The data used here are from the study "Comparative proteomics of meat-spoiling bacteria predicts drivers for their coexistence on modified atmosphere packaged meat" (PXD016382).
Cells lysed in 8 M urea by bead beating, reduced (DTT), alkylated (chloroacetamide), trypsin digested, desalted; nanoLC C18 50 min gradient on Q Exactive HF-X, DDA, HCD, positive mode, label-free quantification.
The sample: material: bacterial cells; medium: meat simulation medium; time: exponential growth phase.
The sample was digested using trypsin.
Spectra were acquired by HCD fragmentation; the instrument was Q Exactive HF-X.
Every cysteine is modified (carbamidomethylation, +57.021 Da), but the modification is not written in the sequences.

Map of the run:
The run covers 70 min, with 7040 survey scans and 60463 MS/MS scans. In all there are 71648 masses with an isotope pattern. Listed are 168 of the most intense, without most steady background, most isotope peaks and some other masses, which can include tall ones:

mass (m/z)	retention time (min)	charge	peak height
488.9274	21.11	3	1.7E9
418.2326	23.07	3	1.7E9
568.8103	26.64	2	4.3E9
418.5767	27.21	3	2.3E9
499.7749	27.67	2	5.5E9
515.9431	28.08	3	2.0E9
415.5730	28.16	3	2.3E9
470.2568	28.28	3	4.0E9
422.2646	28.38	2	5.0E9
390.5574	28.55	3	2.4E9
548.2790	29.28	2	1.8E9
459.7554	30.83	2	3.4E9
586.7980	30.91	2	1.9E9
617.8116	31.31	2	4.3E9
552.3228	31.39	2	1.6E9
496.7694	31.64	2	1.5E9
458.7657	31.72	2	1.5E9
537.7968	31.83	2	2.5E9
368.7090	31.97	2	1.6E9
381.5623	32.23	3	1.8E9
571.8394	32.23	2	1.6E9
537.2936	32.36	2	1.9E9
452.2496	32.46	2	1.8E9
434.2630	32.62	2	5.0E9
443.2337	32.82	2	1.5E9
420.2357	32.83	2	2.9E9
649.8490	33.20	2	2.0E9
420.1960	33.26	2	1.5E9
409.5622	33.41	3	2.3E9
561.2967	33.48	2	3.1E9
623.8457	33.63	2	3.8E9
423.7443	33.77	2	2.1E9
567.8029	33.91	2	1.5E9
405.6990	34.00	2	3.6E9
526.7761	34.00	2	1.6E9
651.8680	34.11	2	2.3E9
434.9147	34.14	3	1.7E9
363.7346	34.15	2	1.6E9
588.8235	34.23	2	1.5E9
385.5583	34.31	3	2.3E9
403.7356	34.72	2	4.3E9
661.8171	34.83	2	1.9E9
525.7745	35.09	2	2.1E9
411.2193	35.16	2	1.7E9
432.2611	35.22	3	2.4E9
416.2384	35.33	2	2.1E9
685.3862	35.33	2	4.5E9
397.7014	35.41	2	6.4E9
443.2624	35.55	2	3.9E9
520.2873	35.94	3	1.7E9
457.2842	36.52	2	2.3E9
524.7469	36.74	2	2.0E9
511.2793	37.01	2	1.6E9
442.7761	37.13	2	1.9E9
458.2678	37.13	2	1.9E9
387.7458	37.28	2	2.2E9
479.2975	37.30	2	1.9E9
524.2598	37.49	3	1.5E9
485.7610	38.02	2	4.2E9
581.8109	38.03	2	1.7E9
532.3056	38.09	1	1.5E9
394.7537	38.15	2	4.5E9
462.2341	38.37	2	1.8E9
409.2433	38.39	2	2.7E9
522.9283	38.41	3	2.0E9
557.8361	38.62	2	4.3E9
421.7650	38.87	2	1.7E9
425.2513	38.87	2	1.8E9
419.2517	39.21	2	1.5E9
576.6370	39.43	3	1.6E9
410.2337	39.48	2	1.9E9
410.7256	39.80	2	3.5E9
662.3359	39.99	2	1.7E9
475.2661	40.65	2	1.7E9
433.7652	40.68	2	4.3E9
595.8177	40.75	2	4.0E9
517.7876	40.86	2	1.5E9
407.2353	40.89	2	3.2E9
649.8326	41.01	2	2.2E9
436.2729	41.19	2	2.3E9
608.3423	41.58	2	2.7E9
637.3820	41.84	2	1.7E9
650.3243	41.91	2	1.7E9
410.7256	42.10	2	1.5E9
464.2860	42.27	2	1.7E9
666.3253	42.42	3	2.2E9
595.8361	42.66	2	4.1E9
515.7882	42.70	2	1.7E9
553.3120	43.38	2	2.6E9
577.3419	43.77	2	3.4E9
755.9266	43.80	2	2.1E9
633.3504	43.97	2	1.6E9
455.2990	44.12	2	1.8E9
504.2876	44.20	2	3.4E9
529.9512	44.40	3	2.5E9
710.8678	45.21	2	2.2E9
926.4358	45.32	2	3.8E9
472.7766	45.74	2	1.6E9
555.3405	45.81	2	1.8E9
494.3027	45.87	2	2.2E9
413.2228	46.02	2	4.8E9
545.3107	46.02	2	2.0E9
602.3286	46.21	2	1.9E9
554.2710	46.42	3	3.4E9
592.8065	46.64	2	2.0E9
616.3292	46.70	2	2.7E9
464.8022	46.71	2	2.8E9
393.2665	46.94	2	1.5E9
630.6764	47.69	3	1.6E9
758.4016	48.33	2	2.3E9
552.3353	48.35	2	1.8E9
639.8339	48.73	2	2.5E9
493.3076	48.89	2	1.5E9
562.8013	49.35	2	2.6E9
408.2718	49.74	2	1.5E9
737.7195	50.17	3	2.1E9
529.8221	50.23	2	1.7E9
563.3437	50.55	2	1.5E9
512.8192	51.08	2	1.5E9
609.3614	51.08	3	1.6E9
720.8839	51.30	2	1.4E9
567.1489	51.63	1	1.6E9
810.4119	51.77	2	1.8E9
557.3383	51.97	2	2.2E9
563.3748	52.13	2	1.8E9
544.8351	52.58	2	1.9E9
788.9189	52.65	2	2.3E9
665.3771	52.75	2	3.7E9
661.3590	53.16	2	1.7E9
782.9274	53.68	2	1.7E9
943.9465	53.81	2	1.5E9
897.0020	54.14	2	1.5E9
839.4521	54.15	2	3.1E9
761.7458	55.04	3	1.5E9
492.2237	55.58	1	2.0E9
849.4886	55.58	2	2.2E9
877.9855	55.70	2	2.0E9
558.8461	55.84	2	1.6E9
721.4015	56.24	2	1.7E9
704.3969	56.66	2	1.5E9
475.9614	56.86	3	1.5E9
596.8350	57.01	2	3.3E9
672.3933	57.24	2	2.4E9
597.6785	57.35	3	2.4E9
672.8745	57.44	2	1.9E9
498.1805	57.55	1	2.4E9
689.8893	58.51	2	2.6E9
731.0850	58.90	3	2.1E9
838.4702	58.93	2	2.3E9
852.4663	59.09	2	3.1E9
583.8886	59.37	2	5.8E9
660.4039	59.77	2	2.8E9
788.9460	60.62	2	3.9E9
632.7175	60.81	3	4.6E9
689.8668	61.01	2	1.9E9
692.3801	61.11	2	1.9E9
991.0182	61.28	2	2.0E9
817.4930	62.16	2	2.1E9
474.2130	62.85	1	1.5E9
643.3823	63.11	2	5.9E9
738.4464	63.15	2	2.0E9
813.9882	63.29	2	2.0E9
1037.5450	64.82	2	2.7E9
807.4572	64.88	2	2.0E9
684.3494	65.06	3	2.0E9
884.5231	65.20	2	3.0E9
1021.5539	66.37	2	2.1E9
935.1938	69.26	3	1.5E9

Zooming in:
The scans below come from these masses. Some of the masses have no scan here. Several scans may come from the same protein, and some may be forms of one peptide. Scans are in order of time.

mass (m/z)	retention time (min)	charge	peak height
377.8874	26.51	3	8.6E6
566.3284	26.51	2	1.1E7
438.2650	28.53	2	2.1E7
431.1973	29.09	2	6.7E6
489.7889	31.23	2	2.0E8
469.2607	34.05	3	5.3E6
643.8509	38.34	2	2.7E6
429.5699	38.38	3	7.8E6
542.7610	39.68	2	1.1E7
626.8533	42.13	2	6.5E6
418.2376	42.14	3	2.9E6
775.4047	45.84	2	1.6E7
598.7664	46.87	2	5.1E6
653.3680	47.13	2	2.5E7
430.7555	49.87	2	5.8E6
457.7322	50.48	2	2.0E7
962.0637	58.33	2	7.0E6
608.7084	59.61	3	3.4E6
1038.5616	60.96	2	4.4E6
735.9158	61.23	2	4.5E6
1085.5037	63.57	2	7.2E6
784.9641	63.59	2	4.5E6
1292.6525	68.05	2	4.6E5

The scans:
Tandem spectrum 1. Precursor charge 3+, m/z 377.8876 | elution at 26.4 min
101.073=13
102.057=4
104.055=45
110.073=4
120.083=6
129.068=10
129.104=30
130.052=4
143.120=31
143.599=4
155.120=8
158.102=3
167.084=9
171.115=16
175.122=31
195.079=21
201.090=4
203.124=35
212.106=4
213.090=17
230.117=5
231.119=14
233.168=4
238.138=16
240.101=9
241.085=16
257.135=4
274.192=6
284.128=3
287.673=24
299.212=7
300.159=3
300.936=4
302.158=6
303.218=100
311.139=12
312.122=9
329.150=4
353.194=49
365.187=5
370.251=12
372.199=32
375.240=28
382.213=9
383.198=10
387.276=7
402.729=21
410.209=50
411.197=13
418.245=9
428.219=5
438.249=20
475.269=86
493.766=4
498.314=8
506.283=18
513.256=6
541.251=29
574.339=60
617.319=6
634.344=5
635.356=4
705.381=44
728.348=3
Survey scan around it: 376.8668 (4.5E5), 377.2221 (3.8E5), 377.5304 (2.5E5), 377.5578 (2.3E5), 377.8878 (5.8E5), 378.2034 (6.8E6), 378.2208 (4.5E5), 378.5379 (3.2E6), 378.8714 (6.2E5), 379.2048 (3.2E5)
Peptide candidates: {"KAVAQQMTVR": "99%"}
Peaks accounted for: {"y_1+": 175.122, "y_2+": 274.192, "y_3+": 375.240, "y_4+": 506.283, "y_5+": 634.344, "b_3+": 299.212, "b_4+": 370.251, "b_5+": 498.314, "y_5-NH3+": 617.319, "y_9-NH3++": 493.766, "immonium Q": 101.073, "immonium M": 104.055}
Probable co-eluting peptide: QEAVMVGDKR, charge 3, m/z 378.20; its peaks: y_2+ 303.218, b_3+ 329.150, y_3+ 418.245, b_4+ 428.219, y_4+ 475.269, y_5+ 574.339, y_6+ 705.381

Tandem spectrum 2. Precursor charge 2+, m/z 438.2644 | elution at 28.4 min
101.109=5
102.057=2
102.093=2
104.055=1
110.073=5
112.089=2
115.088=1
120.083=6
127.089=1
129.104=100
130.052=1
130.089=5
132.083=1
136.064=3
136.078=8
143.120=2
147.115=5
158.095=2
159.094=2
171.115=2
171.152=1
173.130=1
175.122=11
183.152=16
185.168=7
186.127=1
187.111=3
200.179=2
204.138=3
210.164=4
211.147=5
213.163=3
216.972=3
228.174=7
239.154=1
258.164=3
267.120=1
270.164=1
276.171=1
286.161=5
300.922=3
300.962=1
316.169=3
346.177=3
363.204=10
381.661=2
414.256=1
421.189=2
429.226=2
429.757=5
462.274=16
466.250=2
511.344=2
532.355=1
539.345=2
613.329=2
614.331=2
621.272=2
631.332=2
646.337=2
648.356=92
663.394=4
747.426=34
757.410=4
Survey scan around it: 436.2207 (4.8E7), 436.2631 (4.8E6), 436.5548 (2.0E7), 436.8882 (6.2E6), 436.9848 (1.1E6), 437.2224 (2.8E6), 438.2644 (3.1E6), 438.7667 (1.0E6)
Peptide candidates: {"KVWVSTR": "99%"}
Peaks accounted for: {"y_1+": 175.122, "y_2+": 276.171, "y_3+": 363.204, "y_4+": 462.274, "y_5+": 648.356, "y_6+": 747.426, "b_2+": 228.174, "b_3+": 414.256, "y_1-NH3+": 158.095, "y_3-NH3+": 346.177, "y_5-NH3+": 631.332, "y_5-NH3++": 316.169, "b_2-H2O+": 210.164, "b_2-NH3+": 211.147, "a_1+": 101.109, "a_2+": 200.179, "internal VS": 187.111, "internal VW-CO": 258.164, "internal VW": 286.161, "immonium R-NH3": 112.089, "immonium W": 159.094}

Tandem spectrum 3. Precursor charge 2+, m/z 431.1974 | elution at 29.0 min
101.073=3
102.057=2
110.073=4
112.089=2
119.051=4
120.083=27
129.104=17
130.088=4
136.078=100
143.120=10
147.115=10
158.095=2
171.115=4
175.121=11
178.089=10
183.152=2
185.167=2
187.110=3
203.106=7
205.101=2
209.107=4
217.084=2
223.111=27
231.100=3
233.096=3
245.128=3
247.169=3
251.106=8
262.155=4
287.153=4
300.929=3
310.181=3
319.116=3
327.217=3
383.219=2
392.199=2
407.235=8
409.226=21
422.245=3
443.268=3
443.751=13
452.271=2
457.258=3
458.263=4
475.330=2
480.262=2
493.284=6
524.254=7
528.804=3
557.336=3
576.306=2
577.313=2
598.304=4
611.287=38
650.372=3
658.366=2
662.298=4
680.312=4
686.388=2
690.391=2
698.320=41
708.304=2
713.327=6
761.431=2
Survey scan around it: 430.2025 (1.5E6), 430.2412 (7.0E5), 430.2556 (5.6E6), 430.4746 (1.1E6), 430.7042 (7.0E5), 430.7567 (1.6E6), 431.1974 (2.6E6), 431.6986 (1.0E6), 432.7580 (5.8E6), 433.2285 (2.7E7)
Peptide candidates: {"YSSDFSR": "99%"}
Peaks accounted for: {"y_1+": 175.121, "y_2+": 262.155, "y_3+": 409.226, "y_4+": 524.254, "y_5+": 611.287, "y_6+": 698.320, "b_2+": 251.106, "y_1-NH3+": 158.095, "y_2-NH3+": 245.128, "y_3-NH3+": 392.199, "y_6-H2O+": 680.312, "b_2-H2O+": 233.096, "a_2+": 223.111, "immonium R-NH3": 112.089, "immonium F": 120.083, "immonium Y": 136.078}

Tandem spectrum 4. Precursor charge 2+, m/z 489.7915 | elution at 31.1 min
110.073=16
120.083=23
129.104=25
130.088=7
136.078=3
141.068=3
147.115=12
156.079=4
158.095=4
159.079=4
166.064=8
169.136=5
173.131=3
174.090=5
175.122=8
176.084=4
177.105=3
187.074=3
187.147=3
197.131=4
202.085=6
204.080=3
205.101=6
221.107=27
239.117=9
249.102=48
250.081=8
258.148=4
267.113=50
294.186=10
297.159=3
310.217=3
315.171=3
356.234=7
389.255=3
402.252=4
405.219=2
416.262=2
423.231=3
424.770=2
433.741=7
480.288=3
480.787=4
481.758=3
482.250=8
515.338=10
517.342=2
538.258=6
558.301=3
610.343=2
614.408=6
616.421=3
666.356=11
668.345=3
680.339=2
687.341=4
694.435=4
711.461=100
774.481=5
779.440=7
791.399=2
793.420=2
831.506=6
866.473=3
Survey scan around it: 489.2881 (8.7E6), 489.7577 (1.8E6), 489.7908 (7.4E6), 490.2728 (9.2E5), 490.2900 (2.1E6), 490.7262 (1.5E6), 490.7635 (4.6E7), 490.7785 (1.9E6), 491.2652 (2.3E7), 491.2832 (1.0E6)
Peptide candidates: {"FGSAVEIKK": "85%", "EHPVLLNR via the M+1 peak": "10%"}
Fragments explained for the first candidate: {"y_1+": 147.115, "y_4+": 517.342, "y_7+": 774.481, "y_8+": 831.506, "b_2+": 205.101, "y_1-H2O+": 129.104, "y_1-NH3+": 130.088, "a_2+": 177.105, "p-H2O++": 480.787, "immonium F": 120.083}
Probable co-eluting peptide: NSIKDEFK, charge 2, m/z 490.76; its peaks: b_2+ 202.085, y_2+ 294.186, b_3+ 315.171, y_3+ 423.231, y_4+ 538.258, b_5+ 558.301, y_5+ 666.356, b_6+ 687.341, y_6+ 779.440, y_7+ 866.473

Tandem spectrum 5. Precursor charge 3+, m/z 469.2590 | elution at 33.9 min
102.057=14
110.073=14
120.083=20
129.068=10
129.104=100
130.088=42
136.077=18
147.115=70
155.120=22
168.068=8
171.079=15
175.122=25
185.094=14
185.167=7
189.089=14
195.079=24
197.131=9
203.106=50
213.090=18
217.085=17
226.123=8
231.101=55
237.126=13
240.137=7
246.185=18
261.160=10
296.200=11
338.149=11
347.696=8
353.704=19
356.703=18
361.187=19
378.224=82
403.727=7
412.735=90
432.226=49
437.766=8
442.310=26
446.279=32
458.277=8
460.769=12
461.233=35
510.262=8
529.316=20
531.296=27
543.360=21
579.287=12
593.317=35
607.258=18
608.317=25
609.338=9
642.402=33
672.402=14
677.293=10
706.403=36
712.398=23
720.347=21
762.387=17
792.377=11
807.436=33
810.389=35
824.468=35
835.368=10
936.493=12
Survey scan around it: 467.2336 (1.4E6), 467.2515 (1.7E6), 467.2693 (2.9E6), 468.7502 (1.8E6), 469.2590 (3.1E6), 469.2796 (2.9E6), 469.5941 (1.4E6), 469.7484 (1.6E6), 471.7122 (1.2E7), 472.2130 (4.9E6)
Peptide candidates: {"INNKYEIVAGER": "90%"}
Peaks accounted for: {"y_1+": 175.122, "y_3+": 361.187, "y_4+": 432.226, "y_5+": 531.296, "y_8+": 936.493, "b_6+": 762.387, "immonium E": 102.057, "immonium Y": 136.077}

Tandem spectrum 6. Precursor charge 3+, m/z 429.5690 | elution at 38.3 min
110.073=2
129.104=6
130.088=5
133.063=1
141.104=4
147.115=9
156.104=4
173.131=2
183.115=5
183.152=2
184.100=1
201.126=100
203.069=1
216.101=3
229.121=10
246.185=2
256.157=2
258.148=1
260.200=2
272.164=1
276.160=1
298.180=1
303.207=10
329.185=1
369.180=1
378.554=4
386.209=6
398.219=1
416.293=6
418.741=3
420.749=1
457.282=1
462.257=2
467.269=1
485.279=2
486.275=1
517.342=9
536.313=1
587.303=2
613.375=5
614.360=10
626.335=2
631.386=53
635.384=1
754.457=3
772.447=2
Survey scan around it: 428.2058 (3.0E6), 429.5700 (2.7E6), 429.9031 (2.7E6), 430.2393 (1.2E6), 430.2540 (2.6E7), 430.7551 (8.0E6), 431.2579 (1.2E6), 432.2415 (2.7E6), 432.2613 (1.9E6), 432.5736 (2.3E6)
Peptide candidates: {"ISDAQHVFLEK": "99%"}
Peaks accounted for: {"y_1+": 147.115, "y_2+": 276.160, "y_4+": 536.313, "y_5+": 635.384, "y_6+": 772.447, "y_8++": 486.275, "y_10++": 587.303, "b_2+": 201.126, "y_1-H2O+": 129.104, "y_1-NH3+": 130.088, "y_2-H2O+": 258.148, "b_2-H2O+": 183.115, "b_4-H2O+": 369.180, "a_2+": 173.131, "internal SD": 203.069, "immonium H": 110.073}
Probable co-eluting peptide: DINTLGVK, charge 2, m/z 430.25; its peaks: b_2+ 229.121, y_2+ 246.185, y_3+ 303.207, y_4+ 416.293, y_5+ 517.342, y_6+ 631.386

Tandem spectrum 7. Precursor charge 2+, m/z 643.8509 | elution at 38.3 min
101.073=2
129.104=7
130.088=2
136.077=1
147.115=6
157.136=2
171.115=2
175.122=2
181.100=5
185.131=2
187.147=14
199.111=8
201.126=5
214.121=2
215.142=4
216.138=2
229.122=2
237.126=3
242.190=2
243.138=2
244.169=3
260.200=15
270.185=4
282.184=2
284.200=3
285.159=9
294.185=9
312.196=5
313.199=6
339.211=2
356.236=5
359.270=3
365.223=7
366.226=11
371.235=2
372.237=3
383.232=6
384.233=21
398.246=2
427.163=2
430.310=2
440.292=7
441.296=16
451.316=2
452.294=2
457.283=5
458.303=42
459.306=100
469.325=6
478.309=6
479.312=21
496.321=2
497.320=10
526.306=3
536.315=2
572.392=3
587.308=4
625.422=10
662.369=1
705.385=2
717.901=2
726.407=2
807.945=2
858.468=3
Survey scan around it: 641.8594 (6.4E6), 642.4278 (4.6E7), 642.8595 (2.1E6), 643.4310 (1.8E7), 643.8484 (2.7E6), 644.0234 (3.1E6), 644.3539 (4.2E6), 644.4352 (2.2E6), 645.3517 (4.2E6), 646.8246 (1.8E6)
The same neutral mass as scan 6, at another charge and at about the same time. Recurring here: that scan's b_2+, y_1+, y_4+ and y_10++.
Peptide candidates: {"ISDAQHVFLEK": "85%"}
Peaks accounted for: {"y_1+": 147.115, "y_4+": 536.315, "y_10++": 587.308, "b_2+": 201.126, "y_1-NH3+": 130.088, "y_3-H2O+": 371.235}

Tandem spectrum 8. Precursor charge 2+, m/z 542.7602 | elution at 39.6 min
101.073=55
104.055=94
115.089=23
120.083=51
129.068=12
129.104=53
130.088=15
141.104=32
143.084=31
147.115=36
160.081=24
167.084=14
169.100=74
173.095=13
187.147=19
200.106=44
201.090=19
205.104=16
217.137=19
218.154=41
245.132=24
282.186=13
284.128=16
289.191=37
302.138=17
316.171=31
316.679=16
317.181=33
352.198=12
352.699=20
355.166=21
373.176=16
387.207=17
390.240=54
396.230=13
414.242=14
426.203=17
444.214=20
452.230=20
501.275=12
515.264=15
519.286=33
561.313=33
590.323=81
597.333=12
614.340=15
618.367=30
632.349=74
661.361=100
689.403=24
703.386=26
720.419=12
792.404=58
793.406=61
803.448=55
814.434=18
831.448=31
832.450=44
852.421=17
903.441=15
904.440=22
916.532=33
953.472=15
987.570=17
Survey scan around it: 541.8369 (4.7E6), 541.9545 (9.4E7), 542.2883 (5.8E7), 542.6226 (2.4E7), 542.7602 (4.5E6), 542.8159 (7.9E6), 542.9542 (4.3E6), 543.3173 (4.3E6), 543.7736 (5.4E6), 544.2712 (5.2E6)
Peptide candidates: {"MTDDISFQK": "90%"}
Peaks accounted for: {"y_1+": 147.115, "y_7+": 852.421, "y_8+": 953.472, "y_1-NH3+": 130.088, "a_2+": 205.104, "immonium M": 104.055, "immonium F": 120.083}

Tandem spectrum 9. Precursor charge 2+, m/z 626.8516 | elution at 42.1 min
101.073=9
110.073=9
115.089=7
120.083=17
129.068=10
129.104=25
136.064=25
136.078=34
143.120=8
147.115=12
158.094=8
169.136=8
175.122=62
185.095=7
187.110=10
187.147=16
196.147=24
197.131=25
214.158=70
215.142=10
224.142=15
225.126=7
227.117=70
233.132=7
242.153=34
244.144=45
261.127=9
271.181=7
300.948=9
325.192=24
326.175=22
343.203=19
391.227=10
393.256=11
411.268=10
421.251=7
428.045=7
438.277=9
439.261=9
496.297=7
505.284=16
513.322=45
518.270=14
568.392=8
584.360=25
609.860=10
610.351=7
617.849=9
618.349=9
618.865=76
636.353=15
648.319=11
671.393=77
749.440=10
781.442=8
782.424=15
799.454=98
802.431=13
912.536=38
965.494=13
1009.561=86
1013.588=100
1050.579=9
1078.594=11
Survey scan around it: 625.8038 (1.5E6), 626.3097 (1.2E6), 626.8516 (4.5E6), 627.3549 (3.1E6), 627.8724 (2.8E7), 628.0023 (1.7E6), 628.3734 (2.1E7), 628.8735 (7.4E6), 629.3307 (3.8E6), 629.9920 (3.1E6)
Peptide candidates: {"SRPYIANYLR": "99%"}
Peaks accounted for: {"y_1+": 175.122, "y_5+": 636.353, "y_6+": 749.440, "y_8+": 1009.561, "y_8++": 505.284, "b_2+": 244.144, "b_7+": 802.431, "b_8+": 965.494, "y_1-NH3+": 158.094, "y_2-NH3+": 271.181, "b_2-NH3+": 227.117, "p-H2O++": 617.849, "immonium Y": 136.078, "p-H2O++ isotope": 618.349}

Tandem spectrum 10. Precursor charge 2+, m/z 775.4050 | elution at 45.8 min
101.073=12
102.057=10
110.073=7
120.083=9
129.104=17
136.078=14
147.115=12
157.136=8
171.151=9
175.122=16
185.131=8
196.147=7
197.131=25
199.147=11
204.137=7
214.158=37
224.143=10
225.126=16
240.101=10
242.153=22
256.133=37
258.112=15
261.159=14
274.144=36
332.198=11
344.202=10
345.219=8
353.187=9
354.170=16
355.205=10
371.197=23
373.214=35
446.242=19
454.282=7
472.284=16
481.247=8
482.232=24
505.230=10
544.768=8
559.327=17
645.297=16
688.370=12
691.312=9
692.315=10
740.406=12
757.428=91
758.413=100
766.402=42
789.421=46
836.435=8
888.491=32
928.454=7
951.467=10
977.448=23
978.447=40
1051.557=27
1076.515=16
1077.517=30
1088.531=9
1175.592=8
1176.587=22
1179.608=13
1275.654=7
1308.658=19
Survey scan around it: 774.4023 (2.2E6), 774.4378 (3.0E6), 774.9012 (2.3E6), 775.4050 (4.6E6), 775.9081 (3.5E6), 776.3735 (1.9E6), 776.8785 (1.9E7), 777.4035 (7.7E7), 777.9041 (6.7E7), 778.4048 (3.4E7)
Peptide candidates: {"QLEQYVTELNANK": "99%"}
Peaks accounted for: {"y_1+": 147.115, "y_2+": 261.159, "y_3+": 332.198, "y_4+": 446.242, "y_5+": 559.327, "y_6+": 688.370, "y_7+": 789.421, "y_8+": 888.491, "y_9+": 1051.557, "y_10+": 1179.608, "y_11+": 1308.658, "b_2+": 242.153, "b_3+": 371.197, "y_1-H2O+": 129.104, "b_2-H2O+": 224.143, "b_2-NH3+": 225.126, "b_3-H2O+": 353.187, "b_3-NH3+": 354.170, "b_4-H2O+": 481.247, "b_4-NH3+": 482.232, "b_5-NH3+": 645.297, "a_1+": 101.073, "a_2+": 214.158, "p-H2O++": 766.402, "immonium E": 102.057, "immonium Y": 136.078}
Probable co-eluting peptide: SSVVVVGTQWGDEGK, charge 2, m/z 774.40; its peaks: y_2+ 204.137, b_3+ 274.144, b_4+ 373.214, b_5+ 472.284, y_5+ 505.230, y_6+ 691.312, y_9+ 977.448, y_10+ 1076.515, y_11+ 1175.592

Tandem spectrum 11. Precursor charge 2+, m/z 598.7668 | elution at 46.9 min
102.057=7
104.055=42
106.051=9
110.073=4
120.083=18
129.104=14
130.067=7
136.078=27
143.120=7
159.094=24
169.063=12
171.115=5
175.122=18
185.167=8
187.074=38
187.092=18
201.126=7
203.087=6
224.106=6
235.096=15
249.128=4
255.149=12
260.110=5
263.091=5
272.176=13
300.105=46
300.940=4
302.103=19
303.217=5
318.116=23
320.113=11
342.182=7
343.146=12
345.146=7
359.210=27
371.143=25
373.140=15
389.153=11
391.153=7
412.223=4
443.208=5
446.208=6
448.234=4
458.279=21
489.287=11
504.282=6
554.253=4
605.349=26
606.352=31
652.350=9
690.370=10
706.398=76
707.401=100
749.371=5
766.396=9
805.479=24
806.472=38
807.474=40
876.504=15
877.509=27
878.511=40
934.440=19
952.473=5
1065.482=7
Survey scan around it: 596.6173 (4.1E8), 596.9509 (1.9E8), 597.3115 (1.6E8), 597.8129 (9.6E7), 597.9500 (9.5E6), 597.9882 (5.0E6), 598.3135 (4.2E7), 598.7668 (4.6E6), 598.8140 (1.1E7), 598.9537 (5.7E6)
Peptide candidates: {"MMEDLEWSR": "90%"}
Peaks accounted for: {"y_1+": 175.122, "y_3+": 448.234, "y_5+": 690.370, "y_7+": 934.440, "y_8+": 1065.482, "b_2+": 263.091, "a_2+": 235.096, "immonium E": 102.057, "immonium M": 104.055, "immonium W": 159.094}
Probable co-eluting peptide: EGMAVTFVSPR, charge 2, m/z 597.31; its peaks: b_2+ 187.074, y_2+ 272.176, b_3+ 318.116, y_3+ 359.210, b_4+ 389.153, y_4+ 458.279, y_5+ 605.349, y_6+ 706.398, y_8+ 876.504

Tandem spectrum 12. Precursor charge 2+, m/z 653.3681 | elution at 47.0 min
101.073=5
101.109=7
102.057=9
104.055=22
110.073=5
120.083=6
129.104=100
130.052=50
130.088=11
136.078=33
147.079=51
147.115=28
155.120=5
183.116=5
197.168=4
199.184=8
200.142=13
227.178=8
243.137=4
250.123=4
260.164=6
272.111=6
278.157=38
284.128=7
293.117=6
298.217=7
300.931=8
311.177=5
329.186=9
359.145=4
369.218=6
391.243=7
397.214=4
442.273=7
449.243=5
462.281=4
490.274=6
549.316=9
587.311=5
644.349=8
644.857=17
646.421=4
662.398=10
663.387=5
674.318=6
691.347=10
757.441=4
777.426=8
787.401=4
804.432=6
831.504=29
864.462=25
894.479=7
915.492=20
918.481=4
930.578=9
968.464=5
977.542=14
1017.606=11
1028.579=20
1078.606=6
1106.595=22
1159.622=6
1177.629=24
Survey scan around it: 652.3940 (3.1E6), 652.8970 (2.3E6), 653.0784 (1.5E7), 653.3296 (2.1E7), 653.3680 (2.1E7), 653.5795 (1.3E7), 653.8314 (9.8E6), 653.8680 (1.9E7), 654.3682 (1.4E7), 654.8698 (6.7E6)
Peptide candidates: {"KAELSDISAIMK": "99%"}
Peaks accounted for: {"y_1+": 147.115, "y_2+": 278.157, "y_3+": 391.243, "y_4+": 462.281, "y_5+": 549.316, "y_6+": 662.398, "y_7+": 777.426, "y_8+": 864.462, "y_9+": 977.542, "y_10+": 1106.595, "y_11+": 1177.629, "b_2+": 200.142, "b_3+": 329.186, "b_4+": 442.273, "b_9+": 915.492, "b_10+": 1028.579, "b_11+": 1159.622, "y_1-H2O+": 129.104, "y_1-NH3+": 130.088, "b_2-NH3+": 183.116, "b_3-H2O+": 311.177, "b_9-H2O++": 449.243, "a_1+": 101.109, "p-NH3++": 644.857, "internal EL": 243.137, "immonium E": 102.057, "immonium M": 104.055}
Probable co-eluting peptide: GTMSVGQSVSLIK, charge 2, m/z 653.87; its peaks: y_6+ 646.421, y_8+ 831.504, y_9+ 930.578, y_10+ 1017.606

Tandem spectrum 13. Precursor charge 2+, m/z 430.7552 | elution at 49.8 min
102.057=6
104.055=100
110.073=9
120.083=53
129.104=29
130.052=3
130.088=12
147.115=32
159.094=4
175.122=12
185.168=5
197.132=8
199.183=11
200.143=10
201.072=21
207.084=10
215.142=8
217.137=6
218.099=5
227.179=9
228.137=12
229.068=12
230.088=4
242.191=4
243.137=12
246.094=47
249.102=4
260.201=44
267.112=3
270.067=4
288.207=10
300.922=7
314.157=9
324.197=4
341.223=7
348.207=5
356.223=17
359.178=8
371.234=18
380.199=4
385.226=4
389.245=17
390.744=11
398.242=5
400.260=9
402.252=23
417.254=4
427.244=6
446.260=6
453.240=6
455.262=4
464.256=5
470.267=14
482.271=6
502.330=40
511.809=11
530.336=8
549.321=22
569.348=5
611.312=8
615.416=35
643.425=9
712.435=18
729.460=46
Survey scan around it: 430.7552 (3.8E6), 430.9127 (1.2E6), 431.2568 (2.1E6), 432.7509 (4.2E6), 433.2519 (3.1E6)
Peptide candidates: {"MNLLELK": "50%", "MNILEIK": "50%"}
Fragments explained for the first candidate: {"y_1+": 147.115, "y_2+": 260.201, "y_3+": 389.245, "y_4+": 502.330, "y_5+": 615.416, "y_6+": 729.460, "b_2+": 246.094, "b_3+": 359.178, "y_1-H2O+": 129.104, "y_1-NH3+": 130.088, "y_2-H2O+": 242.191, "y_3-H2O+": 371.234, "y_6-NH3+": 712.435, "b_2-NH3+": 229.068, "a_2+": 218.099, "internal LL-CO": 199.183, "internal NL-CO": 200.143, "internal LE-CO": 215.142, "internal LL": 227.179, "internal NL": 228.137, "internal LE": 243.137, "internal NLL": 341.223, "internal LLE": 356.223, "internal NLLE": 470.267, "immonium E": 102.057, "immonium M": 104.055}

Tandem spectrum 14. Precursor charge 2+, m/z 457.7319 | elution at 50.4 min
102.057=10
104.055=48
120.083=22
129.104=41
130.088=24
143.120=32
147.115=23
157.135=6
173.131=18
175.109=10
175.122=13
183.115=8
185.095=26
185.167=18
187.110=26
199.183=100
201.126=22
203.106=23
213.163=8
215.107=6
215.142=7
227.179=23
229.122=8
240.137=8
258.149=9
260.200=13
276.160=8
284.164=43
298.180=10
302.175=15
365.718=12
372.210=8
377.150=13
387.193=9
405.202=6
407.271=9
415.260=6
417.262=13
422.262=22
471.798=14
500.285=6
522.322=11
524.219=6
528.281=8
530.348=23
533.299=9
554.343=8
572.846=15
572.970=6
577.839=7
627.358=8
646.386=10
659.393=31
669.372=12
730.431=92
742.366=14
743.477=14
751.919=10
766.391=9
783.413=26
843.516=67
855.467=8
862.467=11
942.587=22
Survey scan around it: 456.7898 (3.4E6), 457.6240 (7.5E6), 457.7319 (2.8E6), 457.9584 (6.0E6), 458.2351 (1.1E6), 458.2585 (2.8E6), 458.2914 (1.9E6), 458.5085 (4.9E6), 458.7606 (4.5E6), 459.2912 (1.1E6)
Peptide candidates: {"MNDFFLK": "99%"}
Peaks accounted for: {"y_1+": 147.115, "y_2+": 260.200, "y_3+": 407.271, "y_4+": 554.343, "y_5+": 669.372, "y_6+": 783.413, "y_1-H2O+": 129.104, "y_1-NH3+": 130.088, "y_6-NH3+": 766.391, "immonium M": 104.055, "immonium F": 120.083}
Probable co-eluting peptide: LLTTVIAEINKR, charge 3, m/z 457.62; its peaks: y_1+ 175.122, b_2+ 227.179, y_3+ 417.262, y_4+ 530.348, y_5+ 659.393, y_6+ 730.431, y_7+ 843.516, y_8+ 942.587

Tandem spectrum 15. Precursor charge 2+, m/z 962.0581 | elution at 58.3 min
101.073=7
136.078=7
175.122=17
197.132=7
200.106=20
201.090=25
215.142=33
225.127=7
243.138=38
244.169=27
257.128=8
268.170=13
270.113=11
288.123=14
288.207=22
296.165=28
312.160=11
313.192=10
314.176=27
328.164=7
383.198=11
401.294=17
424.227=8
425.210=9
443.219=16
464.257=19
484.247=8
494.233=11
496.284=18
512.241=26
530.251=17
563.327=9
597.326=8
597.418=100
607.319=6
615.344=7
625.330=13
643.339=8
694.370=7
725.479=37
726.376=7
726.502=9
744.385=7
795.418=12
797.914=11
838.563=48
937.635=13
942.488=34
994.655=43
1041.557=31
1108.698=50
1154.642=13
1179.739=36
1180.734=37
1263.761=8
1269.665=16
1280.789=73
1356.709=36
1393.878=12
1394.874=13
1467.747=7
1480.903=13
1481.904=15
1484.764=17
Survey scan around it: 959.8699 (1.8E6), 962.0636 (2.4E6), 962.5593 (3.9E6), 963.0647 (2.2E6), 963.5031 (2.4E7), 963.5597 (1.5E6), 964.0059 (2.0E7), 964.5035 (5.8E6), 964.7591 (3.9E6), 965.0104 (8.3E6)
Peptide candidates: {"ELAESITANGVLQPVILR": "90%"}
Peaks accounted for: {"y_1+": 175.122, "y_2+": 288.207, "y_3+": 401.294, "y_5+": 597.418, "y_6+": 725.479, "y_7+": 838.563, "y_8+": 937.635, "y_9+": 994.655, "y_10+": 1108.698, "y_11+": 1179.739, "y_12+": 1280.789, "y_13+": 1393.878, "y_14+": 1480.903, "b_2+": 243.138, "b_3+": 314.176, "b_4+": 443.219, "b_5+": 530.251, "b_6+": 643.339, "b_7+": 744.385, "y_12-NH3+": 1263.761, "b_2-H2O+": 225.127, "b_3-H2O+": 296.165, "b_4-H2O+": 425.210, "b_5-H2O+": 512.241, "b_6-H2O+": 625.330, "b_7-H2O+": 726.376, "a_2+": 215.142, "a_6+": 615.344, "internal PV": 197.132, "internal AE": 201.090, "internal AES-H2O": 270.113, "internal AES": 288.123, "immonium Q": 101.073, "y_11+ isotope": 1180.734, "y_13+ isotope": 1394.874, "y_14+ isotope": 1481.904}

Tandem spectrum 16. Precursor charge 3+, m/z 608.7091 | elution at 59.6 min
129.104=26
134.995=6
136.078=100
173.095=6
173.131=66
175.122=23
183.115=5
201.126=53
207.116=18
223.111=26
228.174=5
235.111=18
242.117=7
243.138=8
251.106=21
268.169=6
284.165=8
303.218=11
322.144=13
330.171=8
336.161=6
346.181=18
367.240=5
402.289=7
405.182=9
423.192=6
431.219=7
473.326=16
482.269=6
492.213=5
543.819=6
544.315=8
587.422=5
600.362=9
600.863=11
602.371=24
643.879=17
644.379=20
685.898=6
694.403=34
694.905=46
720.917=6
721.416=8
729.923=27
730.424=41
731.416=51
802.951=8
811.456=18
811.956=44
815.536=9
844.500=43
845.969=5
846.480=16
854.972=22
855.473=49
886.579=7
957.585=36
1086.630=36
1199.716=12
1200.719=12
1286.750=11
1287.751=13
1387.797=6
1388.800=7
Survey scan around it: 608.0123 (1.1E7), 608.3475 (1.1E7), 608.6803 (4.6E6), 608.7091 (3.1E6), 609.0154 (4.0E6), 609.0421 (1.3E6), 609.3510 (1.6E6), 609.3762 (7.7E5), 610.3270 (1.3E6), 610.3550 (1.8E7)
Peptide candidates: {"KVPGLVDQTADIITILK": "30%"}
Peaks accounted for: {"y_5+": 587.422, "y_7+": 815.536, "b_2+": 228.174, "b_4-NH3++": 183.115}

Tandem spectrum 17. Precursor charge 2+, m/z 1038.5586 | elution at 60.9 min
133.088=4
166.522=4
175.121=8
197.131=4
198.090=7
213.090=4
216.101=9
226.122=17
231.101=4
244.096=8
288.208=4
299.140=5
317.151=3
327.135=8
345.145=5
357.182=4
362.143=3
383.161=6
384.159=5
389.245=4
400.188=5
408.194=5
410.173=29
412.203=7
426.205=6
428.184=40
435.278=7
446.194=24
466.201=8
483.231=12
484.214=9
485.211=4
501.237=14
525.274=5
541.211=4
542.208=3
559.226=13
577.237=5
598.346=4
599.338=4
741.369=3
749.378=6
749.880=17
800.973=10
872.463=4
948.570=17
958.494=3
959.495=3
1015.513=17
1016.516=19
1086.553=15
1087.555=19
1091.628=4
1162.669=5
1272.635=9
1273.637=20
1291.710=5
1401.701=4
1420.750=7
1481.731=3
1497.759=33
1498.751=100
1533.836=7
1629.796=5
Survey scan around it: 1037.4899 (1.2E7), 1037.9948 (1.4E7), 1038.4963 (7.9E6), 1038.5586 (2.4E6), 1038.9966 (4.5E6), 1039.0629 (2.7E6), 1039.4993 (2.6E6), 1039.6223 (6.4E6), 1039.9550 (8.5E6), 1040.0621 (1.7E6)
Peptide candidates: {"ENLSVLEEANAYQLLIEK": "90%"}
Peaks accounted for: {"y_3+": 389.245, "y_9+": 1091.628, "y_10+": 1162.669, "y_11+": 1291.710, "y_12+": 1420.750, "y_13+": 1533.836, "b_2+": 244.096, "b_3+": 357.182, "b_4-H2O+": 426.205, "b_5-H2O+": 525.274, "a_2+": 216.101}

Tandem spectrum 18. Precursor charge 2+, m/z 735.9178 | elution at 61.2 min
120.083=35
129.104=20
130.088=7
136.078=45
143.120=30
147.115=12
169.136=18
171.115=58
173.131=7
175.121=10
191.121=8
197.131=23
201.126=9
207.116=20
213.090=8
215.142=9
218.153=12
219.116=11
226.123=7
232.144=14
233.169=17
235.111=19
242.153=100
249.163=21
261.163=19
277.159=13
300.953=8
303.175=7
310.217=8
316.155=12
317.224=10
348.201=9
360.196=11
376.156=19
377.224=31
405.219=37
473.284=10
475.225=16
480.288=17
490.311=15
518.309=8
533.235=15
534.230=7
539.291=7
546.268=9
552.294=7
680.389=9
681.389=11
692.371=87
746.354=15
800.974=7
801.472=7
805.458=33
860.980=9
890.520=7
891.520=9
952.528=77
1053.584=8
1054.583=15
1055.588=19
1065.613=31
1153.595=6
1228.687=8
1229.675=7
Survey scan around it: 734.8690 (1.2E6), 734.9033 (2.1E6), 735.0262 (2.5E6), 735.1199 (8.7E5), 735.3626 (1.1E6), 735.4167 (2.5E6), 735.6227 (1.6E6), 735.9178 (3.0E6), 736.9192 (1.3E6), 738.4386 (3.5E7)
Peptide candidates: {"GLAYIFLPDYVAK via the M+1 peak": "99%"}
Peaks accounted for: {"y_1+": 147.115, "y_2+": 218.153, "y_3+": 317.224, "y_4+": 480.288, "y_6+": 692.371, "y_7+": 805.458, "y_8+": 952.528, "y_9+": 1065.613, "y_10+": 1228.687, "b_2+": 171.115, "b_3+": 242.153, "b_4+": 405.219, "b_5+": 518.309, "y_1-H2O+": 129.104, "y_1-NH3+": 130.088, "y_2-NH3+": 201.126, "a_2+": 143.120, "a_4+": 377.224, "a_5+": 490.311, "internal AY-CO": 207.116, "internal PD": 213.090, "internal IF-CO": 233.169, "internal AY": 235.111, "internal YI-CO": 249.163, "internal IF": 261.163, "internal YI": 277.159, "internal PDY": 376.156, "internal PDYV": 475.225, "immonium F": 120.083, "immonium Y": 136.078}

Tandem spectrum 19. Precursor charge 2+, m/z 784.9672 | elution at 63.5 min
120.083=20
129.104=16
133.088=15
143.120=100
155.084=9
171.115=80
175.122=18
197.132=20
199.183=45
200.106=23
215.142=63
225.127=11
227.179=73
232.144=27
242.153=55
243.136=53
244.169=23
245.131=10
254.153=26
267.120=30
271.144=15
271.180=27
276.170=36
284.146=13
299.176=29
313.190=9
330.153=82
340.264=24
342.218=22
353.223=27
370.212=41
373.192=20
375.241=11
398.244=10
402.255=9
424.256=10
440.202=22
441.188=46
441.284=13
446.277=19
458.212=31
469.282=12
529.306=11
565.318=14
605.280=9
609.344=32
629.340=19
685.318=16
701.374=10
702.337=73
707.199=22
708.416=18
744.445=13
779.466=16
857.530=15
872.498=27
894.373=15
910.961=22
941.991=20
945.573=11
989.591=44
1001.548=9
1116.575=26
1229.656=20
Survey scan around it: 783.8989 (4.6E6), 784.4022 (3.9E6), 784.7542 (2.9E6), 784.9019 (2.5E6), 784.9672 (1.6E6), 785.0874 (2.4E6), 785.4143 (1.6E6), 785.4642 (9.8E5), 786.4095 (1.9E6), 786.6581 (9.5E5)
Peptide candidates: {"LLILDEPFVGLDPK": "90%"}
Peaks accounted for: {"y_2+": 244.169, "y_5+": 529.306, "y_8+": 872.498, "y_9+": 1001.548, "y_10+": 1116.575, "y_11+": 1229.656, "b_2+": 227.179, "b_3+": 340.264, "y_1-H2O+": 129.104, "a_2+": 199.183, "immonium F": 120.083}

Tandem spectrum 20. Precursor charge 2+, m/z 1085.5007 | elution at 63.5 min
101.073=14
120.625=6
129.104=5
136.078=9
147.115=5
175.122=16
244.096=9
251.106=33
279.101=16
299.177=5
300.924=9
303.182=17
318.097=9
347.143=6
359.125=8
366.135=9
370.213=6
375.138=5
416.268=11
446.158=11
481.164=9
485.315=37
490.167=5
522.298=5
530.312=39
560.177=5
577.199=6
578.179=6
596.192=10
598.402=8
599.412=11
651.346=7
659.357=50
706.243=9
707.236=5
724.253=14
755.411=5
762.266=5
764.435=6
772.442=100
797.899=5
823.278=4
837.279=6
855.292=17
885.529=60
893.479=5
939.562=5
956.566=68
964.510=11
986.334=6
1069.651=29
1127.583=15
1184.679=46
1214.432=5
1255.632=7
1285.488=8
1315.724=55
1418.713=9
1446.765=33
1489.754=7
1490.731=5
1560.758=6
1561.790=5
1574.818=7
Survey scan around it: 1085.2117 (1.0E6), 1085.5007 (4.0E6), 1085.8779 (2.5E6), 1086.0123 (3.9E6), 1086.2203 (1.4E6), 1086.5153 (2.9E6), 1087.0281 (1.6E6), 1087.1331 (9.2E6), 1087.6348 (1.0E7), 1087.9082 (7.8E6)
Peptide candidates: {"DYSDDQMMDLAILENLQR": "90%"}
Peaks accounted for: {"y_1+": 175.122, "y_2+": 303.182, "y_3+": 416.268, "y_4+": 530.312, "y_5+": 659.357, "y_6+": 772.442, "y_7+": 885.529, "y_8+": 956.566, "y_9+": 1069.651, "y_10+": 1184.679, "y_11+": 1315.724, "y_12+": 1446.765, "y_13+": 1574.818, "b_2+": 279.101, "b_3+": 366.135, "b_4+": 481.164, "b_5+": 596.192, "b_6+": 724.253, "b_7+": 855.292, "b_8+": 986.334, "b_11+": 1285.488, "y_6-NH3+": 755.411, "b_5-H2O+": 578.179, "b_6-H2O+": 706.243, "b_7-H2O+": 837.279, "a_2+": 251.106, "internal DQ": 244.096, "internal SDD": 318.097, "internal DDQ": 359.125, "internal DQM": 375.138, "internal SDDQ": 446.158, "internal DDQM": 490.167, "immonium Q": 101.073, "immonium Y": 136.078}

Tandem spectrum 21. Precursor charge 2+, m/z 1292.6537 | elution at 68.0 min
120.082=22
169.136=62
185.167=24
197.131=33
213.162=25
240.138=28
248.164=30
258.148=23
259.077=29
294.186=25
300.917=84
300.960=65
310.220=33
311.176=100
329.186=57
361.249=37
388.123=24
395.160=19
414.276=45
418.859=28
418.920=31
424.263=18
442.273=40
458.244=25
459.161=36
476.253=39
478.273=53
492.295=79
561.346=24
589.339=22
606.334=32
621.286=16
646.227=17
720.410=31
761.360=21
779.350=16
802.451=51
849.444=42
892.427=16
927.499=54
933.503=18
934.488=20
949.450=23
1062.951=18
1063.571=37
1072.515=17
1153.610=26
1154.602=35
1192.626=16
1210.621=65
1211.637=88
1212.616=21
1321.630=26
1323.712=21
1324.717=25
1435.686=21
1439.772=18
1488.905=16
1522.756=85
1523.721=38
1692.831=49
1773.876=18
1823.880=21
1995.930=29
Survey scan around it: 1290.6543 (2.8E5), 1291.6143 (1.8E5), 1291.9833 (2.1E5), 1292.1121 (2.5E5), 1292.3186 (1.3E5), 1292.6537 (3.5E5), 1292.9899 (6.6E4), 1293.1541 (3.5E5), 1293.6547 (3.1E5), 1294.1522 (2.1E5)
Peptide candidates: {"GISALFGDMGLSNEETIEEVMLTK": "99%"}
Peaks accounted for: {"y_2+": 248.164, "y_3+": 361.249, "y_4+": 492.295, "y_6+": 720.410, "y_7+": 849.444, "y_9+": 1063.571, "y_10+": 1192.626, "y_11+": 1321.630, "y_12+": 1435.686, "y_13+": 1522.756, "y_15+": 1692.831, "y_16+": 1823.880, "y_18+": 1995.930, "b_3+": 258.148, "b_4+": 329.186, "b_5+": 442.273, "b_6+": 589.339, "b_9+": 892.427, "b_10+": 949.450, "b_3-H2O+": 240.138, "b_4-H2O+": 311.176, "b_5-H2O+": 424.263, "a_5+": 414.276, "a_6+": 561.346, "immonium F": 120.082}

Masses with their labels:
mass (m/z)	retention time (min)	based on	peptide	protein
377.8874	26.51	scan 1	KAVAQQMTVR	parB
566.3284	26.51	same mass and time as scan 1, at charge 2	KAVAQQMTVR	parB
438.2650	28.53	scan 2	KVWVSTR	rpmB
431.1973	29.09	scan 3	YSSDFSR	Mga helix-turn-helix domain-containing protein (A0A1D2LYV6)
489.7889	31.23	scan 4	FGSAVEIKK	parB
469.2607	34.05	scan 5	INNKYEIVAGER	parB
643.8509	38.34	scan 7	ISDAQHVFLEK	Mga helix-turn-helix domain-containing protein (A0A1D2LYV6)
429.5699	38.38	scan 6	ISDAQHVFLEK	Mga helix-turn-helix domain-containing protein (A0A1D2LYV6)
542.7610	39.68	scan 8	MTDDISFQK	Mga helix-turn-helix domain-containing protein (A0A1D2LYV6)
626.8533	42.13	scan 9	SRPYIANYLR	parB
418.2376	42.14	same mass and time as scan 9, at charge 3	SRPYIANYLR	parB
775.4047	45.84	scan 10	QLEQYVTELNANK	parB
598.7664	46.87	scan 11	MMEDLEWSR	Mga helix-turn-helix domain-containing protein (A0A1D2LYV6)
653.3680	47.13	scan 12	KAELSDISAIMK	GNAT family N-acetyltransferase (A0A1D2K000)
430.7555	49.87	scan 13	MNLLELK (I or L uncertain)	Putative ABC transporter ATP-binding protein (A0A2X0S6F4)
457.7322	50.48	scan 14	MNDFFLK	GNAT family N-acetyltransferase (A0A1D2K000)
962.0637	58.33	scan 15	ELAESITANGVLQPVILR	parB
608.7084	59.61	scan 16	KVPGLVDQTADIITILK (only a guess)	DNA alkylation repair protein (A0A291BXL2), if the peptide is right
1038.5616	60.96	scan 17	ENLSVLEEANAYQLLIEK	parB
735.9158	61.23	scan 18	GLAYIFLPDYVAK via the M+1 peak	DNA alkylation repair protein (A0A291BXL2)
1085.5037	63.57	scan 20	DYSDDQMMDLAILENLQR	parB
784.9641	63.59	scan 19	LLILDEPFVGLDPK	Putative ABC transporter ATP-binding protein (A0A2X0S6F4)
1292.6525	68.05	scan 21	GISALFGDMGLSNEETIEEVMLTK	parB

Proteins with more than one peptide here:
- Scans 1, 4, 5, 9, 10, 15, 17, 20 and 21: 9 peptides of Chromosome partitioning protein ParB (parB, A0A1D2LMS2). These scans cover residues 8-31, 50-67, 69-80, 99-134, 149-158, 198-220 and 249-257 of its 285 residues.
- Scans 3, 6, 7, 8 and 11: 4 peptides of Mga helix-turn-helix domain-containing protein (CNY62_07820, A0A1D2LYV6). These scans cover residues 24-41, 293-299 and 411-421 of its 496 residues.
- Scans 12 and 14: 2 peptides of GNAT family N-acetyltransferase (BTBSAS_10190, A0A1D2K000). These scans cover residues 4-15 and 133-139 of its 164 residues.
- Scans 13 and 19: 2 peptides of Putative ABC transporter ATP-binding protein (BTBSAS_20182, A0A2X0S6F4). These scans cover residues 1-7 and 156-169 of its 239 residues.